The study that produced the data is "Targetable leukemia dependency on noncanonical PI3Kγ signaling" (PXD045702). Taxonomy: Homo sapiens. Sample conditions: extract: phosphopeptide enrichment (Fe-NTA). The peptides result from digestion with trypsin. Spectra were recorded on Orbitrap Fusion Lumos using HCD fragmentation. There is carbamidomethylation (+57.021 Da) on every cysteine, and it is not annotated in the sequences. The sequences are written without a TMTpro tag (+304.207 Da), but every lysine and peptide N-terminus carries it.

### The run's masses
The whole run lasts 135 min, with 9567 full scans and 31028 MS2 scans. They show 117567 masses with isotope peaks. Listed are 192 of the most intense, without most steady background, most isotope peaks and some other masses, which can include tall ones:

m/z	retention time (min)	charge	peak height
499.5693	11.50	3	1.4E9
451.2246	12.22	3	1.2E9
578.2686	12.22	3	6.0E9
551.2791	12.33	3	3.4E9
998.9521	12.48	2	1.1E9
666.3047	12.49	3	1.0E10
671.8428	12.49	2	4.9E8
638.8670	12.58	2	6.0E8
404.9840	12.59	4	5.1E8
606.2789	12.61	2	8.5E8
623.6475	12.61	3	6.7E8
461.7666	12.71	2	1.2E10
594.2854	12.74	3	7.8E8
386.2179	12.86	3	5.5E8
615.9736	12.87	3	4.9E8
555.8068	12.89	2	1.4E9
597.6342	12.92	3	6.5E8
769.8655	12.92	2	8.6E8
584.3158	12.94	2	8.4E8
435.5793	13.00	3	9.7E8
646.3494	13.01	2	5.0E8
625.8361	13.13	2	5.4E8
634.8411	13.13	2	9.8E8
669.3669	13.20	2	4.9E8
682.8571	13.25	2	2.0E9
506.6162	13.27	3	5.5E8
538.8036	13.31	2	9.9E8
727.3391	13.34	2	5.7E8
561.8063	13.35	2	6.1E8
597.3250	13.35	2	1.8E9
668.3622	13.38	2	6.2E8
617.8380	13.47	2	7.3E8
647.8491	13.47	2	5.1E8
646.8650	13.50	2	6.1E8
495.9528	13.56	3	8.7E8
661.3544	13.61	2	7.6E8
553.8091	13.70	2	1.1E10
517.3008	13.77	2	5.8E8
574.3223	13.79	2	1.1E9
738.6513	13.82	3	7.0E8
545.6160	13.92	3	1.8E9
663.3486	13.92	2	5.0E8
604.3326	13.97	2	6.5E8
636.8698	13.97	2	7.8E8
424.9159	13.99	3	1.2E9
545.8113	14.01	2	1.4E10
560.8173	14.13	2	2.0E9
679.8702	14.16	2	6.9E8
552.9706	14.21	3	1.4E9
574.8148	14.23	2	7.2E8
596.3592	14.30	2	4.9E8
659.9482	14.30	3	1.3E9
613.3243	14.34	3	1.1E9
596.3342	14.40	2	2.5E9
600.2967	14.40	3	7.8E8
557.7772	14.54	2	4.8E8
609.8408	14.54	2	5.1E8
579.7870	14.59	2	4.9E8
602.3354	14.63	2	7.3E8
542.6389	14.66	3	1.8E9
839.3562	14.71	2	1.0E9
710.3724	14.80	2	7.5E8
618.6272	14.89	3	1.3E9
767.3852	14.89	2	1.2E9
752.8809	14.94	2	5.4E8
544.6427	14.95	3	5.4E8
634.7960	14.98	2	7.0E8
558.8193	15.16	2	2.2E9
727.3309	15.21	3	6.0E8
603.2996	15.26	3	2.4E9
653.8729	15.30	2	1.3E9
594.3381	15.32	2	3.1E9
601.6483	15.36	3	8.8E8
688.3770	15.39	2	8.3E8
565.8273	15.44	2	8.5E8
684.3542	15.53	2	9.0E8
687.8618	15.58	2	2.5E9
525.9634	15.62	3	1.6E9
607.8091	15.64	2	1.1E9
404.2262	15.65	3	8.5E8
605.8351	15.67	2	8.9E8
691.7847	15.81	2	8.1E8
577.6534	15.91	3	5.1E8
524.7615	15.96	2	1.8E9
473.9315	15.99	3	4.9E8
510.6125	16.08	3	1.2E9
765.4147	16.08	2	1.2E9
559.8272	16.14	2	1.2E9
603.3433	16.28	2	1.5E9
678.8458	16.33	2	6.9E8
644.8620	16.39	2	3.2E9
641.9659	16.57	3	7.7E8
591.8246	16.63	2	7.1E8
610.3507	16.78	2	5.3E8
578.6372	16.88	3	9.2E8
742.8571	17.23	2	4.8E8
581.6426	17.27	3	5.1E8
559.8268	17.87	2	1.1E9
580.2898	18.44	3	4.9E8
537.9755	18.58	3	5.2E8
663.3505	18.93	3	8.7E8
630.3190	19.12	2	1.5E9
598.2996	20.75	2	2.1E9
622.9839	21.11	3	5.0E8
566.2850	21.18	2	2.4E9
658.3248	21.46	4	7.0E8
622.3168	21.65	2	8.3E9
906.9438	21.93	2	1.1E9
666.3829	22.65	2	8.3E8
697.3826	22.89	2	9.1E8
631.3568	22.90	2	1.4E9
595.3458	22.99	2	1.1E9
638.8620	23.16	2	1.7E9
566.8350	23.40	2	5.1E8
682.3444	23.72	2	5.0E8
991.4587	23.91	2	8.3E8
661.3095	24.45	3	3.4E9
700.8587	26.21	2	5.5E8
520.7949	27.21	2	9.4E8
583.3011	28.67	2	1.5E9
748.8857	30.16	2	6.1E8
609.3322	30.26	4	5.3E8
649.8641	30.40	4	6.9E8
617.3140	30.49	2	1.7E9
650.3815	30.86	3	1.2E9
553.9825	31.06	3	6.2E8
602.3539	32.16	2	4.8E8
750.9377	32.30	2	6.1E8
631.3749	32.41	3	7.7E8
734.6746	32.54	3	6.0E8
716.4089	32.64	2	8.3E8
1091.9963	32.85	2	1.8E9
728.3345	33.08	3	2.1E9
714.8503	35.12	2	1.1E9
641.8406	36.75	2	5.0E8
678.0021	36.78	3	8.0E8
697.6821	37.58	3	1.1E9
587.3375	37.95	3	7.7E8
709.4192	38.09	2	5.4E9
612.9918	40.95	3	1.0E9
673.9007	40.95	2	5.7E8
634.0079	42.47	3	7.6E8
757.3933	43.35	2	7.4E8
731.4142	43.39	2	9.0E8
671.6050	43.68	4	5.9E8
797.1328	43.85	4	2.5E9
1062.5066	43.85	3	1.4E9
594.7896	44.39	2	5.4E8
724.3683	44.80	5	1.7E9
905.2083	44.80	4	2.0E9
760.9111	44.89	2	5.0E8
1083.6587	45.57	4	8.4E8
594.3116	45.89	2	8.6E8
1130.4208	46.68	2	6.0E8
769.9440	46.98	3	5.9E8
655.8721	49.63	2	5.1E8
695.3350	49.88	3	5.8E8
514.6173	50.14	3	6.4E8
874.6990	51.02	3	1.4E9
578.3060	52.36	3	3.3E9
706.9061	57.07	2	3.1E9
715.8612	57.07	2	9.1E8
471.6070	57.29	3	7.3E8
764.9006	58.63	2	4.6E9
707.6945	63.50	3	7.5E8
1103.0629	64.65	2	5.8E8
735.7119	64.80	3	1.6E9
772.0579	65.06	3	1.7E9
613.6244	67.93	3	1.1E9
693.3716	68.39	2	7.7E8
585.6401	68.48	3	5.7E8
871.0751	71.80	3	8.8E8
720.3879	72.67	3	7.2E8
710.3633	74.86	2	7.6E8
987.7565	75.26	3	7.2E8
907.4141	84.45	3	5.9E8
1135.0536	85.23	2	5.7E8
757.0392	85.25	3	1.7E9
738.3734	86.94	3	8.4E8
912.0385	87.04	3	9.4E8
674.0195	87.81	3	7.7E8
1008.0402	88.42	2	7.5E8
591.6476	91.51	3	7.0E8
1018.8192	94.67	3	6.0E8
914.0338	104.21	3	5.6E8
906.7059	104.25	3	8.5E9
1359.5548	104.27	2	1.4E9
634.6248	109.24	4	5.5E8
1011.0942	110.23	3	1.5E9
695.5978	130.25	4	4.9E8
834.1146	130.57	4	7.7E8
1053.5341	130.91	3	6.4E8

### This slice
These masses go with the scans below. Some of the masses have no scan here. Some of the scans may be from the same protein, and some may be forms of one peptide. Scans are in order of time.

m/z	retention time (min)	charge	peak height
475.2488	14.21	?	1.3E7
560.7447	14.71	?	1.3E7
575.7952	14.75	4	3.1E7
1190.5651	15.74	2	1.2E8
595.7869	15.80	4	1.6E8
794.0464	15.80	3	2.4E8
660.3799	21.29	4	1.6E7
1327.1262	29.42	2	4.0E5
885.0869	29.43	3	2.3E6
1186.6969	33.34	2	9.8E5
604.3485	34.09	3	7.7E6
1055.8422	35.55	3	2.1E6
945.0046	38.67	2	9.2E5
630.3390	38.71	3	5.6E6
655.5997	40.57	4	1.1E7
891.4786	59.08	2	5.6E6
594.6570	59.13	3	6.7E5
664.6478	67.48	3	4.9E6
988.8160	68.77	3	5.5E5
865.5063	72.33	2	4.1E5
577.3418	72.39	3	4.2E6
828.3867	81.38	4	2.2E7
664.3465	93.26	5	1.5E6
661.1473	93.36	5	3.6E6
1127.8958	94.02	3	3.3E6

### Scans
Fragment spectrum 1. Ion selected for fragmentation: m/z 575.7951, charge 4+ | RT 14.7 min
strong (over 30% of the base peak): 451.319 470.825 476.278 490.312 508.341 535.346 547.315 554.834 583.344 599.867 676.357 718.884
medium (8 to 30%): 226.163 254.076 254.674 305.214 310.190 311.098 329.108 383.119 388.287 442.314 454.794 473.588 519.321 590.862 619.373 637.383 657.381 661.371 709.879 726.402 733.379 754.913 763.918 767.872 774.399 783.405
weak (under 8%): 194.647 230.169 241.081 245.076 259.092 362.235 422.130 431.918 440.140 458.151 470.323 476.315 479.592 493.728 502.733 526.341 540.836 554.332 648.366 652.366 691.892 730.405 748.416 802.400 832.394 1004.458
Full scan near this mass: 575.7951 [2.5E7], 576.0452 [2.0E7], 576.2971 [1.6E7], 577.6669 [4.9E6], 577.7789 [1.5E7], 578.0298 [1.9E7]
Sequences that fit: {"KGNAEGSS[Phospho]DEEGK": "low", "KGNAEGS[Phospho]SDEEGK": "low"}
The site of the modification is ambiguous.
Matched peaks for the leading candidate:
* 508.34 = y2
* 554.83 = b5²⁺
* 451.32 = y1
* 583.34 = b6²⁺
* 718.88 = b9-H3PO4²⁺
* 490.31 = b4²⁺
* 637.38 = y3
* 783.41 = b10-H3PO4²⁺
* 454.79 = b3²⁺
* 305.21 = cleaved tag
* 661.37 = b8-H3PO4²⁺
* 619.37 = y3-H2O
* 767.87 = b9²⁺
* 254.67 = y2²⁺
* 310.19 = y3-H2O²⁺
* 226.16 = y1²⁺
* 241.08 = internal EE-H2O
* 245.08 = internal DE
* 832.39 = b10²⁺
* 748.42 = y4-H2O
* 259.09 = internal EE

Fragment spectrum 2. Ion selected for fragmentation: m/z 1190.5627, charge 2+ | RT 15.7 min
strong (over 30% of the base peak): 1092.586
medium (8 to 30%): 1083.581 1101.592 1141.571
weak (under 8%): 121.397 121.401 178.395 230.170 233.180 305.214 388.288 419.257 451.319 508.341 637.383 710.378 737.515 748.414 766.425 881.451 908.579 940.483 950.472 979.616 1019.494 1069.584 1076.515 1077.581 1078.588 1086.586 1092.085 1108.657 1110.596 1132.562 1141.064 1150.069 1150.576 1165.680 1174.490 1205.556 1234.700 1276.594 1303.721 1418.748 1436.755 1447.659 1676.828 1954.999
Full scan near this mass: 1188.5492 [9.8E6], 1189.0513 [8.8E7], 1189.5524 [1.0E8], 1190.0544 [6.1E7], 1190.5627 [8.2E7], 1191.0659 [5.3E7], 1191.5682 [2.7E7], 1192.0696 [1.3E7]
Sequences that fit: {"KGNAEGS[Phospho]S[Phospho]DEEGK": "high"}
Matched peaks:
* 1141.57 = precursor-H3PO4²⁺
* 737.52 = b1
* 1108.66 = b5
* 766.43 = y4
* 508.34 = y2
* 451.32 = y1
* 637.38 = y3
* 305.21 = cleaved tag
* 908.58 = b3
* 1234.70 = b7-H3PO4
* 979.62 = b4
* 748.41 = y4-H2O
* 881.45 = y5
* 950.47 = y6-H3PO4
* 1165.68 = b6
* 1174.49 = y8-H3PO4

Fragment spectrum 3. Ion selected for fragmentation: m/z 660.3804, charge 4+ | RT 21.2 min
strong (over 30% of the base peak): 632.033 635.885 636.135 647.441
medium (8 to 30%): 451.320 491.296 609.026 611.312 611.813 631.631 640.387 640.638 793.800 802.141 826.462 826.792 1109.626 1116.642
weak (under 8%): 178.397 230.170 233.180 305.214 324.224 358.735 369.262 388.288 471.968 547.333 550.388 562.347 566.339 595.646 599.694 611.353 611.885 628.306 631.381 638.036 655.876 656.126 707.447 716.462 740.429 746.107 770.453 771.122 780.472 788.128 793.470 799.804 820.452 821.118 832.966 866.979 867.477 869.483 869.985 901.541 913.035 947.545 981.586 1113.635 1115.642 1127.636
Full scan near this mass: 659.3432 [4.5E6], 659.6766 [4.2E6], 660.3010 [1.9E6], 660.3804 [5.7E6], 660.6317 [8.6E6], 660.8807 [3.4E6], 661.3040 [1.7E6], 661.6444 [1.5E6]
Sequences that fit: {"KEDKPEGQS[Phospho]PVK": "high"}
Matched peaks:
* 636.14 = precursor-H3PO4⁴⁺ 13C
* 635.89 = precursor-H3PO4⁴⁺
* 647.44 = y3
* 451.32 = y1
* 491.30 = b3²⁺
* 609.03 = b8³⁺
* 716.46 = y4-H3PO4
* 547.33 = b6³⁺
* 471.97 = b4³⁺
* 947.55 = b9-H3PO4²⁺
* 656.13 = precursor-NH3⁴⁺
* 981.59 = b3
* 707.45 = b4²⁺
* 1127.64 = y8-H3PO4
* 780.47 = y9-H3PO4²⁺
* 913.04 = b8²⁺
* 305.21 = cleaved tag
* 358.74 = y4-H3PO4²⁺
* 324.22 = y3²⁺
* 550.39 = y2
* 901.54 = y6-H3PO4
* 369.26 = b1²⁺
* 566.34 = b7³⁺
* 655.88 = precursor-H2O⁴⁺
* 820.45 = y9-H2O²⁺

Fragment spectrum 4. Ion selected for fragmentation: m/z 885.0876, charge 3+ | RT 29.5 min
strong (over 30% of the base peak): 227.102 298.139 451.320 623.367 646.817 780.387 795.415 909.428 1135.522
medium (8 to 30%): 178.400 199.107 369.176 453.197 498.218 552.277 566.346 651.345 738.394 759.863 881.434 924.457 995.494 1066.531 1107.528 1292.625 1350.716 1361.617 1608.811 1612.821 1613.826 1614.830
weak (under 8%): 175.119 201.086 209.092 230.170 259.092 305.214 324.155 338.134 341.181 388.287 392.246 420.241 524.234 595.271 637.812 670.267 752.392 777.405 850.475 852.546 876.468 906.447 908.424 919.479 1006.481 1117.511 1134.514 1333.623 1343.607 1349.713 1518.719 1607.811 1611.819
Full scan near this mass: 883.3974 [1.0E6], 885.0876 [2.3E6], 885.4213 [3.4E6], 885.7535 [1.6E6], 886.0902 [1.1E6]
Sequences that fit: {"SCVEEPEPEPEAAEGDGDK": "high"}
Matched peaks:
* 909.43 = b5
* 1135.52 = b7
* 227.10 = internal EP
* 795.42 = y5
* 780.39 = b4
* 623.37 = y3
* 646.82 = y10²⁺
* 451.32 = y1
* 298.14 = internal PEA
* 924.46 = y6
* 995.49 = y7
* 1361.62 = b9
* 1292.63 = y10
* 199.11 = internal EP-CO
* 651.35 = b3
* 1066.53 = y8
* 453.20 = internal EPEP
* 738.39 = y4
* 881.43 = a5
* 369.18 = internal PEAA
* 552.28 = b2
* 1107.53 = a7
* 498.22 = internal PEAAE
* 566.35 = y2
* 759.86 = y12²⁺
* 906.45 = y6-H2O
* 1117.51 = b7-H2O
* 637.81 = y10-H2O²⁺
* 392.25 = b1
* 1006.48 = b6
* 1518.72 = y12
* 1343.61 = b9-H2O
* 524.23 = internal PEPEA
* 305.21 = cleaved tag
* 777.41 = y5-H2O
* 1333.62 = a9
* 595.27 = internal PEPEAA
* 324.16 = internal PEP
* 201.09 = internal EA
* 752.39 = a4
* 259.09 = internal EE
* 209.09 = internal EP-H2O

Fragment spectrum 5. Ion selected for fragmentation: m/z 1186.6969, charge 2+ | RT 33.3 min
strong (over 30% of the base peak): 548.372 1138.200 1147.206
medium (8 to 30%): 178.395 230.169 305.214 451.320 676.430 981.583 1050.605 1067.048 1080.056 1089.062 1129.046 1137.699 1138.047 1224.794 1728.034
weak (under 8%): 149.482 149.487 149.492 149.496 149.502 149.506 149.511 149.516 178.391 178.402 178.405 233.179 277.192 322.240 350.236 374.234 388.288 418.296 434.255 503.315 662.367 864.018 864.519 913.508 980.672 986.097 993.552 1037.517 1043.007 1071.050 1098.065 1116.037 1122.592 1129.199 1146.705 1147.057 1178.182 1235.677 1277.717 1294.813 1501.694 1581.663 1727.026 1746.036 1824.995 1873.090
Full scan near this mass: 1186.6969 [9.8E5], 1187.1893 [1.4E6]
Sequences that fit: {"EKDS[Phospho]PFKPK": "fairly high"}
Matched peaks:
* 548.37 = y2
* 1137.70 = precursor-H3PO4²⁺
* 1050.61 = b4-H3PO4
* 981.58 = b3
* 1224.79 = y5
* 451.32 = y1
* 305.21 = cleaved tag
* 980.67 = y3
* 864.52 = b7-H3PO4²⁺ 13C
* 864.02 = b7-H3PO4²⁺
* 1825.00 = b7
* 1727.03 = b7-H3PO4
* 1178.18 = precursor-NH3²⁺
* 434.26 = b1

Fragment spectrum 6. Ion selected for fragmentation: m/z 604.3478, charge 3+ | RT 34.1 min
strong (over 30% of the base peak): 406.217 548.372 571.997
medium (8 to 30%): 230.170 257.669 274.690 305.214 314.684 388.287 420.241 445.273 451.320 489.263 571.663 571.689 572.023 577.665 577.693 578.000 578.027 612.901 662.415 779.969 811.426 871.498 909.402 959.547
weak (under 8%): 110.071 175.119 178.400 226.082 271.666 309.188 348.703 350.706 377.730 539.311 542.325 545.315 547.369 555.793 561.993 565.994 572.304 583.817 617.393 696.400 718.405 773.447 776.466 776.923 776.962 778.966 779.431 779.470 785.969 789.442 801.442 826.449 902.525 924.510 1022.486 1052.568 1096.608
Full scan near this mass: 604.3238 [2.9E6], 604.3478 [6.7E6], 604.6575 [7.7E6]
Sequences that fit: {"DS[Phospho]PFKPK": "high"}
Matched peaks:
* 548.37 = y2
* 451.32 = y1
* 274.69 = y2²⁺
* 489.26 = b2-H3PO4
* 572.02 = precursor-H3PO4³⁺ 13C
* 612.90 = y5²⁺
* 571.69 = precursor-H3PO4³⁺
* 305.21 = cleaved tag
* 420.24 = b1
* 696.40 = y6²⁺

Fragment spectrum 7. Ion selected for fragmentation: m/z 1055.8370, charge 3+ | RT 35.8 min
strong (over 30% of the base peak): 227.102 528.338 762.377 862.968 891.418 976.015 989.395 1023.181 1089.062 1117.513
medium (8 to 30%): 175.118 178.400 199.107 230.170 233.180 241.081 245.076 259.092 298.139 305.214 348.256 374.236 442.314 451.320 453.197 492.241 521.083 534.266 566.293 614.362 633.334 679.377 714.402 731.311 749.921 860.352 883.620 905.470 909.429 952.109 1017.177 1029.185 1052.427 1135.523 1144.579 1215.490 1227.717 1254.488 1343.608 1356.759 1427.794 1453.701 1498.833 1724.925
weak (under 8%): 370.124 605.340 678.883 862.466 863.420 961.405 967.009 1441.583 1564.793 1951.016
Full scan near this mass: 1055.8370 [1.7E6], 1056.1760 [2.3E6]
Sequences that fit: {"S[Phospho]CVEEPEPEPEAAEGDGDKK": "high"}
Matched peaks:
* 1023.18 = precursor-H3PO4³⁺
* 891.42 = b5-H3PO4
* 862.97 = y11²⁺
* 1117.51 = b7-H3PO4
* 976.02 = y13²⁺
* 528.34 = y4²⁺
* 989.40 = b5
* 227.10 = internal EP
* 1089.06 = y15²⁺
* 762.38 = b4-H3PO4
* 1343.61 = b9-H3PO4
* 1227.72 = y6
* 883.62 = y2
* 1724.93 = y11
* 442.31 = y2²⁺
* 451.32 = y1
* 305.21 = cleaved tag
* 1215.49 = b7
* 614.36 = y6²⁺
* 633.33 = b3-H3PO4
* 749.92 = y9²⁺
* 241.08 = internal EE-H2O
* 259.09 = internal EE
* 860.35 = b4
* 1356.76 = y7
* 1427.79 = y8
* 534.27 = b2-H3PO4
* 453.20 = internal EPEP
* 199.11 = internal EP-CO
* 298.14 = internal PEA
* 714.40 = y8²⁺
* 1498.83 = y9
* 731.31 = b3
* 1144.58 = y16-H2O²⁺
* 678.88 = y7²⁺
* 961.41 = a5
* 967.01 = y13-H2O²⁺
* 1441.58 = b9
* 1951.02 = y13

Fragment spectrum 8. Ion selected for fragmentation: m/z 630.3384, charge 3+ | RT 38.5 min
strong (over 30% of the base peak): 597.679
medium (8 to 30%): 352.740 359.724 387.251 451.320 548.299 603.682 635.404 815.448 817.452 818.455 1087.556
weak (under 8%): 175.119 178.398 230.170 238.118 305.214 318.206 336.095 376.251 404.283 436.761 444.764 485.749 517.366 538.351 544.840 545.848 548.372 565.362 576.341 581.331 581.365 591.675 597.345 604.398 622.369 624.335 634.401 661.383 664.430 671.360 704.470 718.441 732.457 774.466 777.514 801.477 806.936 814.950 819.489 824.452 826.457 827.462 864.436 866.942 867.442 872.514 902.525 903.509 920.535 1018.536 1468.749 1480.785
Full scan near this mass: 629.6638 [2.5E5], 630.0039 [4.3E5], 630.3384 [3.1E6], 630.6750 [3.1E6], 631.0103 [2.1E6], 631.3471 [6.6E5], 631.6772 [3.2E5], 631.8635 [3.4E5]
Sequences that fit: {"AGDLLEDS[Phospho]PKR": "high"}
Matched peaks:
* 597.68 = precursor-H3PO4³⁺
* 352.74 = y3²⁺
* 548.30 = b3
* 387.25 = y4-H3PO4²⁺
* 1087.56 = b8-H3PO4
* 1018.54 = b7
* 624.34 = precursor-H2O³⁺
* 661.38 = b4
* 622.37 = y8-H3PO4²⁺
* 903.51 = b6
* 444.76 = y5-H3PO4²⁺
* 175.12 = y1
* 774.47 = b5
* 305.21 = cleaved tag
* 671.36 = y8²⁺
* 376.25 = b1
* 704.47 = y3

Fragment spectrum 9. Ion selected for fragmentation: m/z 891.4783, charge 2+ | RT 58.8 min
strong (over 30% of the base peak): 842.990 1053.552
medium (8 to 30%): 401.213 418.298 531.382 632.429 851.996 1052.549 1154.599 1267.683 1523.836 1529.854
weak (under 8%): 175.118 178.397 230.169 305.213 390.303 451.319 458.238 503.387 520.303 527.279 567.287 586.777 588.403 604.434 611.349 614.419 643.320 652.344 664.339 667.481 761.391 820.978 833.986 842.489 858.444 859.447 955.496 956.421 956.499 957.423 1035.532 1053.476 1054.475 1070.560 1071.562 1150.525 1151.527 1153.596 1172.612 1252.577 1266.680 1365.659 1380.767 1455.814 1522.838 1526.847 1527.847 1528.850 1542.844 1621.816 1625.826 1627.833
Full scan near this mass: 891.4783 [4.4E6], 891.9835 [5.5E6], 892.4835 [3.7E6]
Sequences that fit: {"LITPPPPPPS[Phospho]PER": "high"}
Matched peaks:
* 632.43 = b3
* 418.30 = b1
* 531.38 = b2
* 1052.55 = y10-H3PO4
* 401.21 = y3
* 390.30 = a1
* 1153.60 = y11-H3PO4
* 955.50 = y9-H3PO4
* 305.21 = cleaved tag
* 858.44 = y8-H3PO4
* 614.42 = b3-H2O
* 175.12 = y1
* 1266.68 = y12-H3PO4
* 842.49 = precursor-H3PO4²⁺
* 1150.53 = y10
* 761.39 = y7-H3PO4
* 956.42 = y8
* 1054.48 = y9 13C
* 1053.48 = y9
* 664.34 = y6-H3PO4
* 567.29 = y5-H3PO4
* 604.43 = a3
* 503.39 = a2

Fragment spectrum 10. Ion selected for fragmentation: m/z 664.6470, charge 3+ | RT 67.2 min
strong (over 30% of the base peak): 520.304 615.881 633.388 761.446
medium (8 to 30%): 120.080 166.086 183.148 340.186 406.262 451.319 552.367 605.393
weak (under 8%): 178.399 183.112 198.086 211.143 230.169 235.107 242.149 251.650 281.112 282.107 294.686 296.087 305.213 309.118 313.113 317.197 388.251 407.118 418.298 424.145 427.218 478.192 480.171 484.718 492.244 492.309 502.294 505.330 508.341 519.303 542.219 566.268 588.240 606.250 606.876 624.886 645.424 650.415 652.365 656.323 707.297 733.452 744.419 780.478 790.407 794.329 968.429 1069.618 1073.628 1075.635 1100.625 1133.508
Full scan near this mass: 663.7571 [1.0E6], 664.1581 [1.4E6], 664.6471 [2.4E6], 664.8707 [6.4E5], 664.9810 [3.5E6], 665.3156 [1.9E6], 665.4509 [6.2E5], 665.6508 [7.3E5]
Sequences that fit: {"TNLQPLESTQS[Phospho]QDF": "medium", "TNLQPLES[Phospho]TQSQDF": "very low", "TNLQPLEST[Phospho]QSQDF": "very low"}
The site of the modification is ambiguous.
Matched peaks for the leading candidate:
* 520.30 = b2
* 761.45 = b4
* 633.39 = b3
* 120.08 = imm. F
* 605.39 = a3
* 166.09 = y1
* 340.19 = internal PLE
* 406.26 = b1
* 183.15 = internal PL-CO
* 211.14 = internal PL
* 1133.51 = y10-H3PO4
* 281.11 = y2
* 733.45 = a4
* 305.21 = cleaved tag
* 656.32 = internal PLESTQ
* 502.29 = b2-H2O
* 492.31 = a2
* 427.22 = internal PLES
* 707.30 = y6-H3PO4
* 478.19 = y4-H3PO4
* 606.25 = y5-H3PO4
* 1100.63 = b7
* 242.15 = internal LQ
* 744.42 = b4-NH3
* 794.33 = y7-H3PO4

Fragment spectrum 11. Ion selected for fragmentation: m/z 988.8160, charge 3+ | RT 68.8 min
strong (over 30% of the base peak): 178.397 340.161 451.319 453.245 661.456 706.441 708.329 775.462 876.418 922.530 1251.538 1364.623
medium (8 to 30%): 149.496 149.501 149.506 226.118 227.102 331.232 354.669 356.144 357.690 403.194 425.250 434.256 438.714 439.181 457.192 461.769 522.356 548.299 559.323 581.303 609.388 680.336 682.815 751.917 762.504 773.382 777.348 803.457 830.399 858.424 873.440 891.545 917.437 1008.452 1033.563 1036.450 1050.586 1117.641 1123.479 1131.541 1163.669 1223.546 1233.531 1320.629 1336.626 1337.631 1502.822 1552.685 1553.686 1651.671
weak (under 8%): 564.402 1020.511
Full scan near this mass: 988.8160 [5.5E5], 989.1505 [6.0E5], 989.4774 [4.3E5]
Sequences that fit: {"ENCPACSQLPQNIQFS[Phospho]PSAK": "high"}
Matched peaks:
* 706.44 = y4
* 1364.62 = b9
* 708.33 = b3
* 1251.54 = b8
* 451.32 = y1
* 922.53 = y6-H3PO4
* 876.42 = b5
* 340.16 = internal PQN
* 453.25 = internal LPQN
* 775.46 = y5-H3PO4
* 1036.45 = b6
* 226.12 = internal PQ
* 609.39 = y3
* 522.36 = y2
* 751.92 = y11-H3PO4²⁺
* 581.30 = internal PQNIQ
* 1502.82 = y11-H3PO4
* 1233.53 = b8-H2O
* 461.77 = y6-H3PO4²⁺
* 1337.63 = a9 13C
* 1008.45 = a6
* 1050.59 = y7-H3PO4
* 1131.54 = y7-NH3
* 1123.48 = b7
* 434.26 = b1
* 1336.63 = a9
* 873.44 = y5
* 1163.67 = y8-H3PO4
* 1223.55 = a8
* 548.30 = b2
* 680.34 = a3
* 1020.51 = y6

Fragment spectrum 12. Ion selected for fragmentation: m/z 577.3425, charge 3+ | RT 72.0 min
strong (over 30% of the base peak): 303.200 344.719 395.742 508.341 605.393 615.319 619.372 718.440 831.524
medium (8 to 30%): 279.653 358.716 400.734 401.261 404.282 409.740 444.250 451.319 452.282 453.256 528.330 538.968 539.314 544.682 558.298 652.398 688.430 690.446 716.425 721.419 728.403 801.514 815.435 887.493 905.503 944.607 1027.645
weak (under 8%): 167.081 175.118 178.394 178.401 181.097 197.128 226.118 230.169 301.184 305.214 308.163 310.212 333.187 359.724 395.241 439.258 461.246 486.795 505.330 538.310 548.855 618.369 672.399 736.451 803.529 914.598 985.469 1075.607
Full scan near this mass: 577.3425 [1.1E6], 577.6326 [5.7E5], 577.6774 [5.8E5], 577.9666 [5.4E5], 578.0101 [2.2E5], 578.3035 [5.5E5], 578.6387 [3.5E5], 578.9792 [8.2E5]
Sequences that fit: {"VTNVLIT[Phospho]PGK": "high"}
Matched peaks:
* 718.44 = b4
* 619.37 = b3
* 605.39 = y3
* 831.52 = b5
* 303.20 = y3²⁺
* 508.34 = y2
* 344.72 = y4-H3PO4²⁺
* 688.43 = y4-H3PO4
* 544.68 = precursor-H3PO4³⁺
* 451.32 = y1
* 401.26 = y5-H3PO4²⁺
* 1027.65 = b7-H3PO4
* 801.51 = y5-H3PO4
* 404.28 = b1
* 690.45 = a4
* 944.61 = b6
* 505.33 = b2
* 305.21 = cleaved tag
* 803.53 = a5
* 914.60 = y6-H3PO4

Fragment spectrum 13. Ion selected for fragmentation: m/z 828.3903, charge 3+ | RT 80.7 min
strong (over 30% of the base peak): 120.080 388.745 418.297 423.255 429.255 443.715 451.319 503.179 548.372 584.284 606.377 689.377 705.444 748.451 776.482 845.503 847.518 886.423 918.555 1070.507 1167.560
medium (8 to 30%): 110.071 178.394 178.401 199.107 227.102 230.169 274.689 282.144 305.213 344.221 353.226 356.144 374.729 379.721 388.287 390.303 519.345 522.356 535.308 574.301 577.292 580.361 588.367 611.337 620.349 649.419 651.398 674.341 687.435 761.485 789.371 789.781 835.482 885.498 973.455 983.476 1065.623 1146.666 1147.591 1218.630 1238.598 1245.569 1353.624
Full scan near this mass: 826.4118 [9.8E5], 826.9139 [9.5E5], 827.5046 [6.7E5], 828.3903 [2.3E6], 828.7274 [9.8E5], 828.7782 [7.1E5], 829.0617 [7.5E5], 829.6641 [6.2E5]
Sequences that fit: {"LSDS[Phospho]PVFDAPPSPPDSLSDR": "high"}
Matched peaks:
* 584.28 = y11²⁺
* 1167.56 = y11
* 1070.51 = y10
* 418.30 = b1
* 689.38 = b4-H3PO4
* 443.72 = y8²⁺
* 886.42 = y8
* 120.08 = imm. F
* 1147.59 = b8-H3PO4
* 577.29 = y5
* 305.21 = cleaved tag
* 983.48 = b6
* 973.46 = y9
* 789.37 = y7
* 1218.63 = b9-H3PO4
* 1245.57 = b8
* 1238.60 = y12
* 885.50 = b6-H3PO4
* 390.30 = a1
* 282.14 = internal PPS
* 1353.62 = y13

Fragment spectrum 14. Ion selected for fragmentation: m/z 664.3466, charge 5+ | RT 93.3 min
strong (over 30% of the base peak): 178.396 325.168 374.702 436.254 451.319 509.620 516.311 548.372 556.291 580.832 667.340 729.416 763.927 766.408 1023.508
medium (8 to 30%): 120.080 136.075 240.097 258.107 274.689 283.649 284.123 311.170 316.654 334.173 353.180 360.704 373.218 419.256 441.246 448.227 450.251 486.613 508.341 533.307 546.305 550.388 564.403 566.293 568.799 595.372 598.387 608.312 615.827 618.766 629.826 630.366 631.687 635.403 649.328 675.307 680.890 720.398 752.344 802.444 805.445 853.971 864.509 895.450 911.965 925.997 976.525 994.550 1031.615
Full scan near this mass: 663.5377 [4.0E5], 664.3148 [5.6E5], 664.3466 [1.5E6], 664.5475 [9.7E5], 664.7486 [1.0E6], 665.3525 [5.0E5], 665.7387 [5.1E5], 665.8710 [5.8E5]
Sequences that fit: {"NM[Oxidation]TVEQLLTGSPTS[Phospho]PTVEPEKPTR picked at isotope +1": "fairly high"}
Matched peaks:
* 763.93 = y11-H3PO4²⁺
* 516.31 = y6²⁺
* 729.42 = y10²⁺
* 766.41 = b4
* 667.34 = b3
* 1023.51 = b6
* 580.83 = y7²⁺
* 630.37 = y8²⁺
* 649.33 = b3-H2O
* 895.45 = b5
* 419.26 = b1
* 608.31 = y13³⁺
* 680.89 = y9²⁺
* 566.29 = b2
* 1031.62 = y6
* 373.22 = y3
* 486.61 = y10³⁺
* 911.97 = y13²⁺

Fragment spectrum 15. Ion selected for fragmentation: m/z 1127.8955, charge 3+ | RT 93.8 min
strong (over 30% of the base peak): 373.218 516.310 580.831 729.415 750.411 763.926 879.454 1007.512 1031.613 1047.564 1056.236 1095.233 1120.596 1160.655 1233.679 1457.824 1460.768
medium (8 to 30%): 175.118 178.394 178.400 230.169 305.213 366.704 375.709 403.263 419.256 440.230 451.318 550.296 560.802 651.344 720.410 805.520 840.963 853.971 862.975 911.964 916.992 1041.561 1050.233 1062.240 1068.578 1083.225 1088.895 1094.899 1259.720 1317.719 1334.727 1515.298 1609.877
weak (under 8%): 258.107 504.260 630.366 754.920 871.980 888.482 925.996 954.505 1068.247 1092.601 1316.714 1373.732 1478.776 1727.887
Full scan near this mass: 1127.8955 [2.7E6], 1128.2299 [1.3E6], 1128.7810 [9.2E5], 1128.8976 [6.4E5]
Sequences that fit: {"NMTVEQLLTGS[Phospho]PTS[Phospho]PTVEPEKPTR picked at isotope +1": "fairly high"}
Matched peaks:
* 729.42 = y10²⁺
* 1007.51 = b6
* 1031.61 = y6
* 1120.60 = b7
* 516.31 = y6²⁺
* 1233.68 = b8
* 763.93 = y11-H3PO4²⁺
* 1095.23 = precursor-H3PO4³⁺ 13C
* 750.41 = b4
* 879.45 = b5
* 580.83 = y7²⁺
* 1160.66 = y7
* 1460.77 = b11-H3PO4
* 1457.82 = y10
* 373.22 = y3
* 1334.73 = b9
* 651.34 = b3
* 1094.90 = precursor-H3PO4³⁺
* 403.26 = y4²⁺
* 911.96 = y13²⁺
* 550.30 = b2
* 419.26 = b1
* 1259.72 = y8
* 175.12 = y1
* 862.98 = y13-H3PO4²⁺
* 805.52 = y4
* 305.21 = cleaved tag
* 720.41 = y10-H2O²⁺
* 1317.72 = b9-H2O 13C
* 258.11 = internal EQ
* 630.37 = y8²⁺
* 1316.71 = b9-H2O
* 1373.73 = b10-H2O
* 1092.60 = a7

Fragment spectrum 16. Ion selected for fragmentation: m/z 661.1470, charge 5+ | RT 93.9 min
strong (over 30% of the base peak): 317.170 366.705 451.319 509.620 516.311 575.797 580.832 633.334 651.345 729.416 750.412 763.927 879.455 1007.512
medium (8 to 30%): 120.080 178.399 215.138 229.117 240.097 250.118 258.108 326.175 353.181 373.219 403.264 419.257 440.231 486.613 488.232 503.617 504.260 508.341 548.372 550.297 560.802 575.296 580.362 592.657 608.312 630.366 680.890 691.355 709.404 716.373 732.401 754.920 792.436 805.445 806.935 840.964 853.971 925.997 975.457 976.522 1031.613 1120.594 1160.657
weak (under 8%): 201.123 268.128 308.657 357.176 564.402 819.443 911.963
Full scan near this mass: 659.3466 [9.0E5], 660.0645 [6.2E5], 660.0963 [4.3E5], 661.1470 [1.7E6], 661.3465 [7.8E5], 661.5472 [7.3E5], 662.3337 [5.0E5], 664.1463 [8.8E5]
Sequences that fit: {"NMTVEQLLTGSPTS[Phospho]PTVEPEKPTR picked at isotope +1": "fairly high"}
Matched peaks:
* 763.93 = y11-H3PO4²⁺
* 750.41 = b4
* 651.35 = b3
* 729.42 = y10²⁺
* 516.31 = y6²⁺
* 1007.51 = b6
* 879.46 = b5
* 633.33 = b3-H2O
* 580.83 = y7²⁺
* 630.37 = y8²⁺
* 240.10 = internal EQ-H2O
* 550.30 = b2
* 608.31 = y13³⁺
* 419.26 = b1
* 258.11 = internal EQ
* 680.89 = y9²⁺
* 1031.61 = y6
* 373.22 = y3
* 1120.59 = b7
* 215.14 = internal LT
* 732.40 = b4-H2O
* 229.12 = internal VE
* 486.61 = y10³⁺
* 403.26 = y4²⁺
* 1160.66 = y7
* 911.96 = y13²⁺
* 357.18 = internal VEQ
* 201.12 = internal TV

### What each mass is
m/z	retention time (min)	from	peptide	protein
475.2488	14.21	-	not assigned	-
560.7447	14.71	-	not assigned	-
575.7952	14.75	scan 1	KGNAEGSS[Phospho]DEEGK (site uncertain)	HDGF
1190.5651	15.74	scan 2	KGNAEGS[Phospho]S[Phospho]DEEGK	HDGF
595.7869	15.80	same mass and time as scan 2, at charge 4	KGNAEGS[Phospho]S[Phospho]DEEGK	HDGF
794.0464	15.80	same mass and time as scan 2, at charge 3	KGNAEGS[Phospho]S[Phospho]DEEGK	HDGF
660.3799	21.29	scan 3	KEDKPEGQS[Phospho]PVK	UBE2O
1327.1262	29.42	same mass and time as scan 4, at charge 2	SCVEEPEPEPEAAEGDGDK	HDGF
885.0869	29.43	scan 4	SCVEEPEPEPEAAEGDGDK	HDGF
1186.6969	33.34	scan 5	EKDS[Phospho]PFKPK	RBBP5
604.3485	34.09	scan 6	DS[Phospho]PFKPK	RBBP5
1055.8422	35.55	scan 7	S[Phospho]CVEEPEPEPEAAEGDGDKK	HDGF
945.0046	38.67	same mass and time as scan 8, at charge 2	AGDLLEDS[Phospho]PKR	HDGF
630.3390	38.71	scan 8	AGDLLEDS[Phospho]PKR	HDGF
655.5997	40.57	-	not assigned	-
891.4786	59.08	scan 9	LITPPPPPPS[Phospho]PER	PRR11
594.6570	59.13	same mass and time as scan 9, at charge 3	LITPPPPPPS[Phospho]PER	PRR11
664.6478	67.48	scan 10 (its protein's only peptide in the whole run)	TNLQPLESTQS[Phospho]QDF (site uncertain)	GINS2 (rests on one peptide)
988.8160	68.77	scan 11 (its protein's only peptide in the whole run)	ENCPACSQLPQNIQFS[Phospho]PSAK	UBA3 (rests on one peptide)
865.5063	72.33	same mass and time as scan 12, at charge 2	VTNVLIT[Phospho]PGK	PRR11
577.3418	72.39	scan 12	VTNVLIT[Phospho]PGK	PRR11
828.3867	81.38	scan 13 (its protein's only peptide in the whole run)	LSDS[Phospho]PVFDAPPSPPDSLSDR	ZFP36L2 (rests on one peptide)
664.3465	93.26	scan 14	NM[Oxidation]TVEQLLTGSPTS[Phospho]PTVEPEKPTR picked at isotope +1	UBE2O
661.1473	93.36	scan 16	NMTVEQLLTGSPTS[Phospho]PTVEPEKPTR picked at isotope +1	UBE2O
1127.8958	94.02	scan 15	NMTVEQLLTGS[Phospho]PTS[Phospho]PTVEPEKPTR picked at isotope +1	UBE2O

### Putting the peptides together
- Scans 1, 2, 4, 7 and 8: 4 peptides of Hepatoma-derived growth factor (HDGF, P51858). These scans cover residues 107-138 and 158-168 of its 240 residues.
- Scans 3, 14, 15 and 16: 2 peptides of (E3-independent) E2 ubiquitin-conjugating enzyme (UBE2O, Q9C0C9). These scans cover residues 826-849 and 888-899 of its 1292 residues.
- Scans 5 and 6: 2 peptides of Retinoblastoma-binding protein 5 (RBBP5, Q15291). These scans cover residues 494-502 of its 538 residues.
- Scans 9 and 12: 2 peptides of Proline-rich protein 11 (PRR11, Q96HE9). These scans cover residues 31-43 and 281-290 of its 360 residues.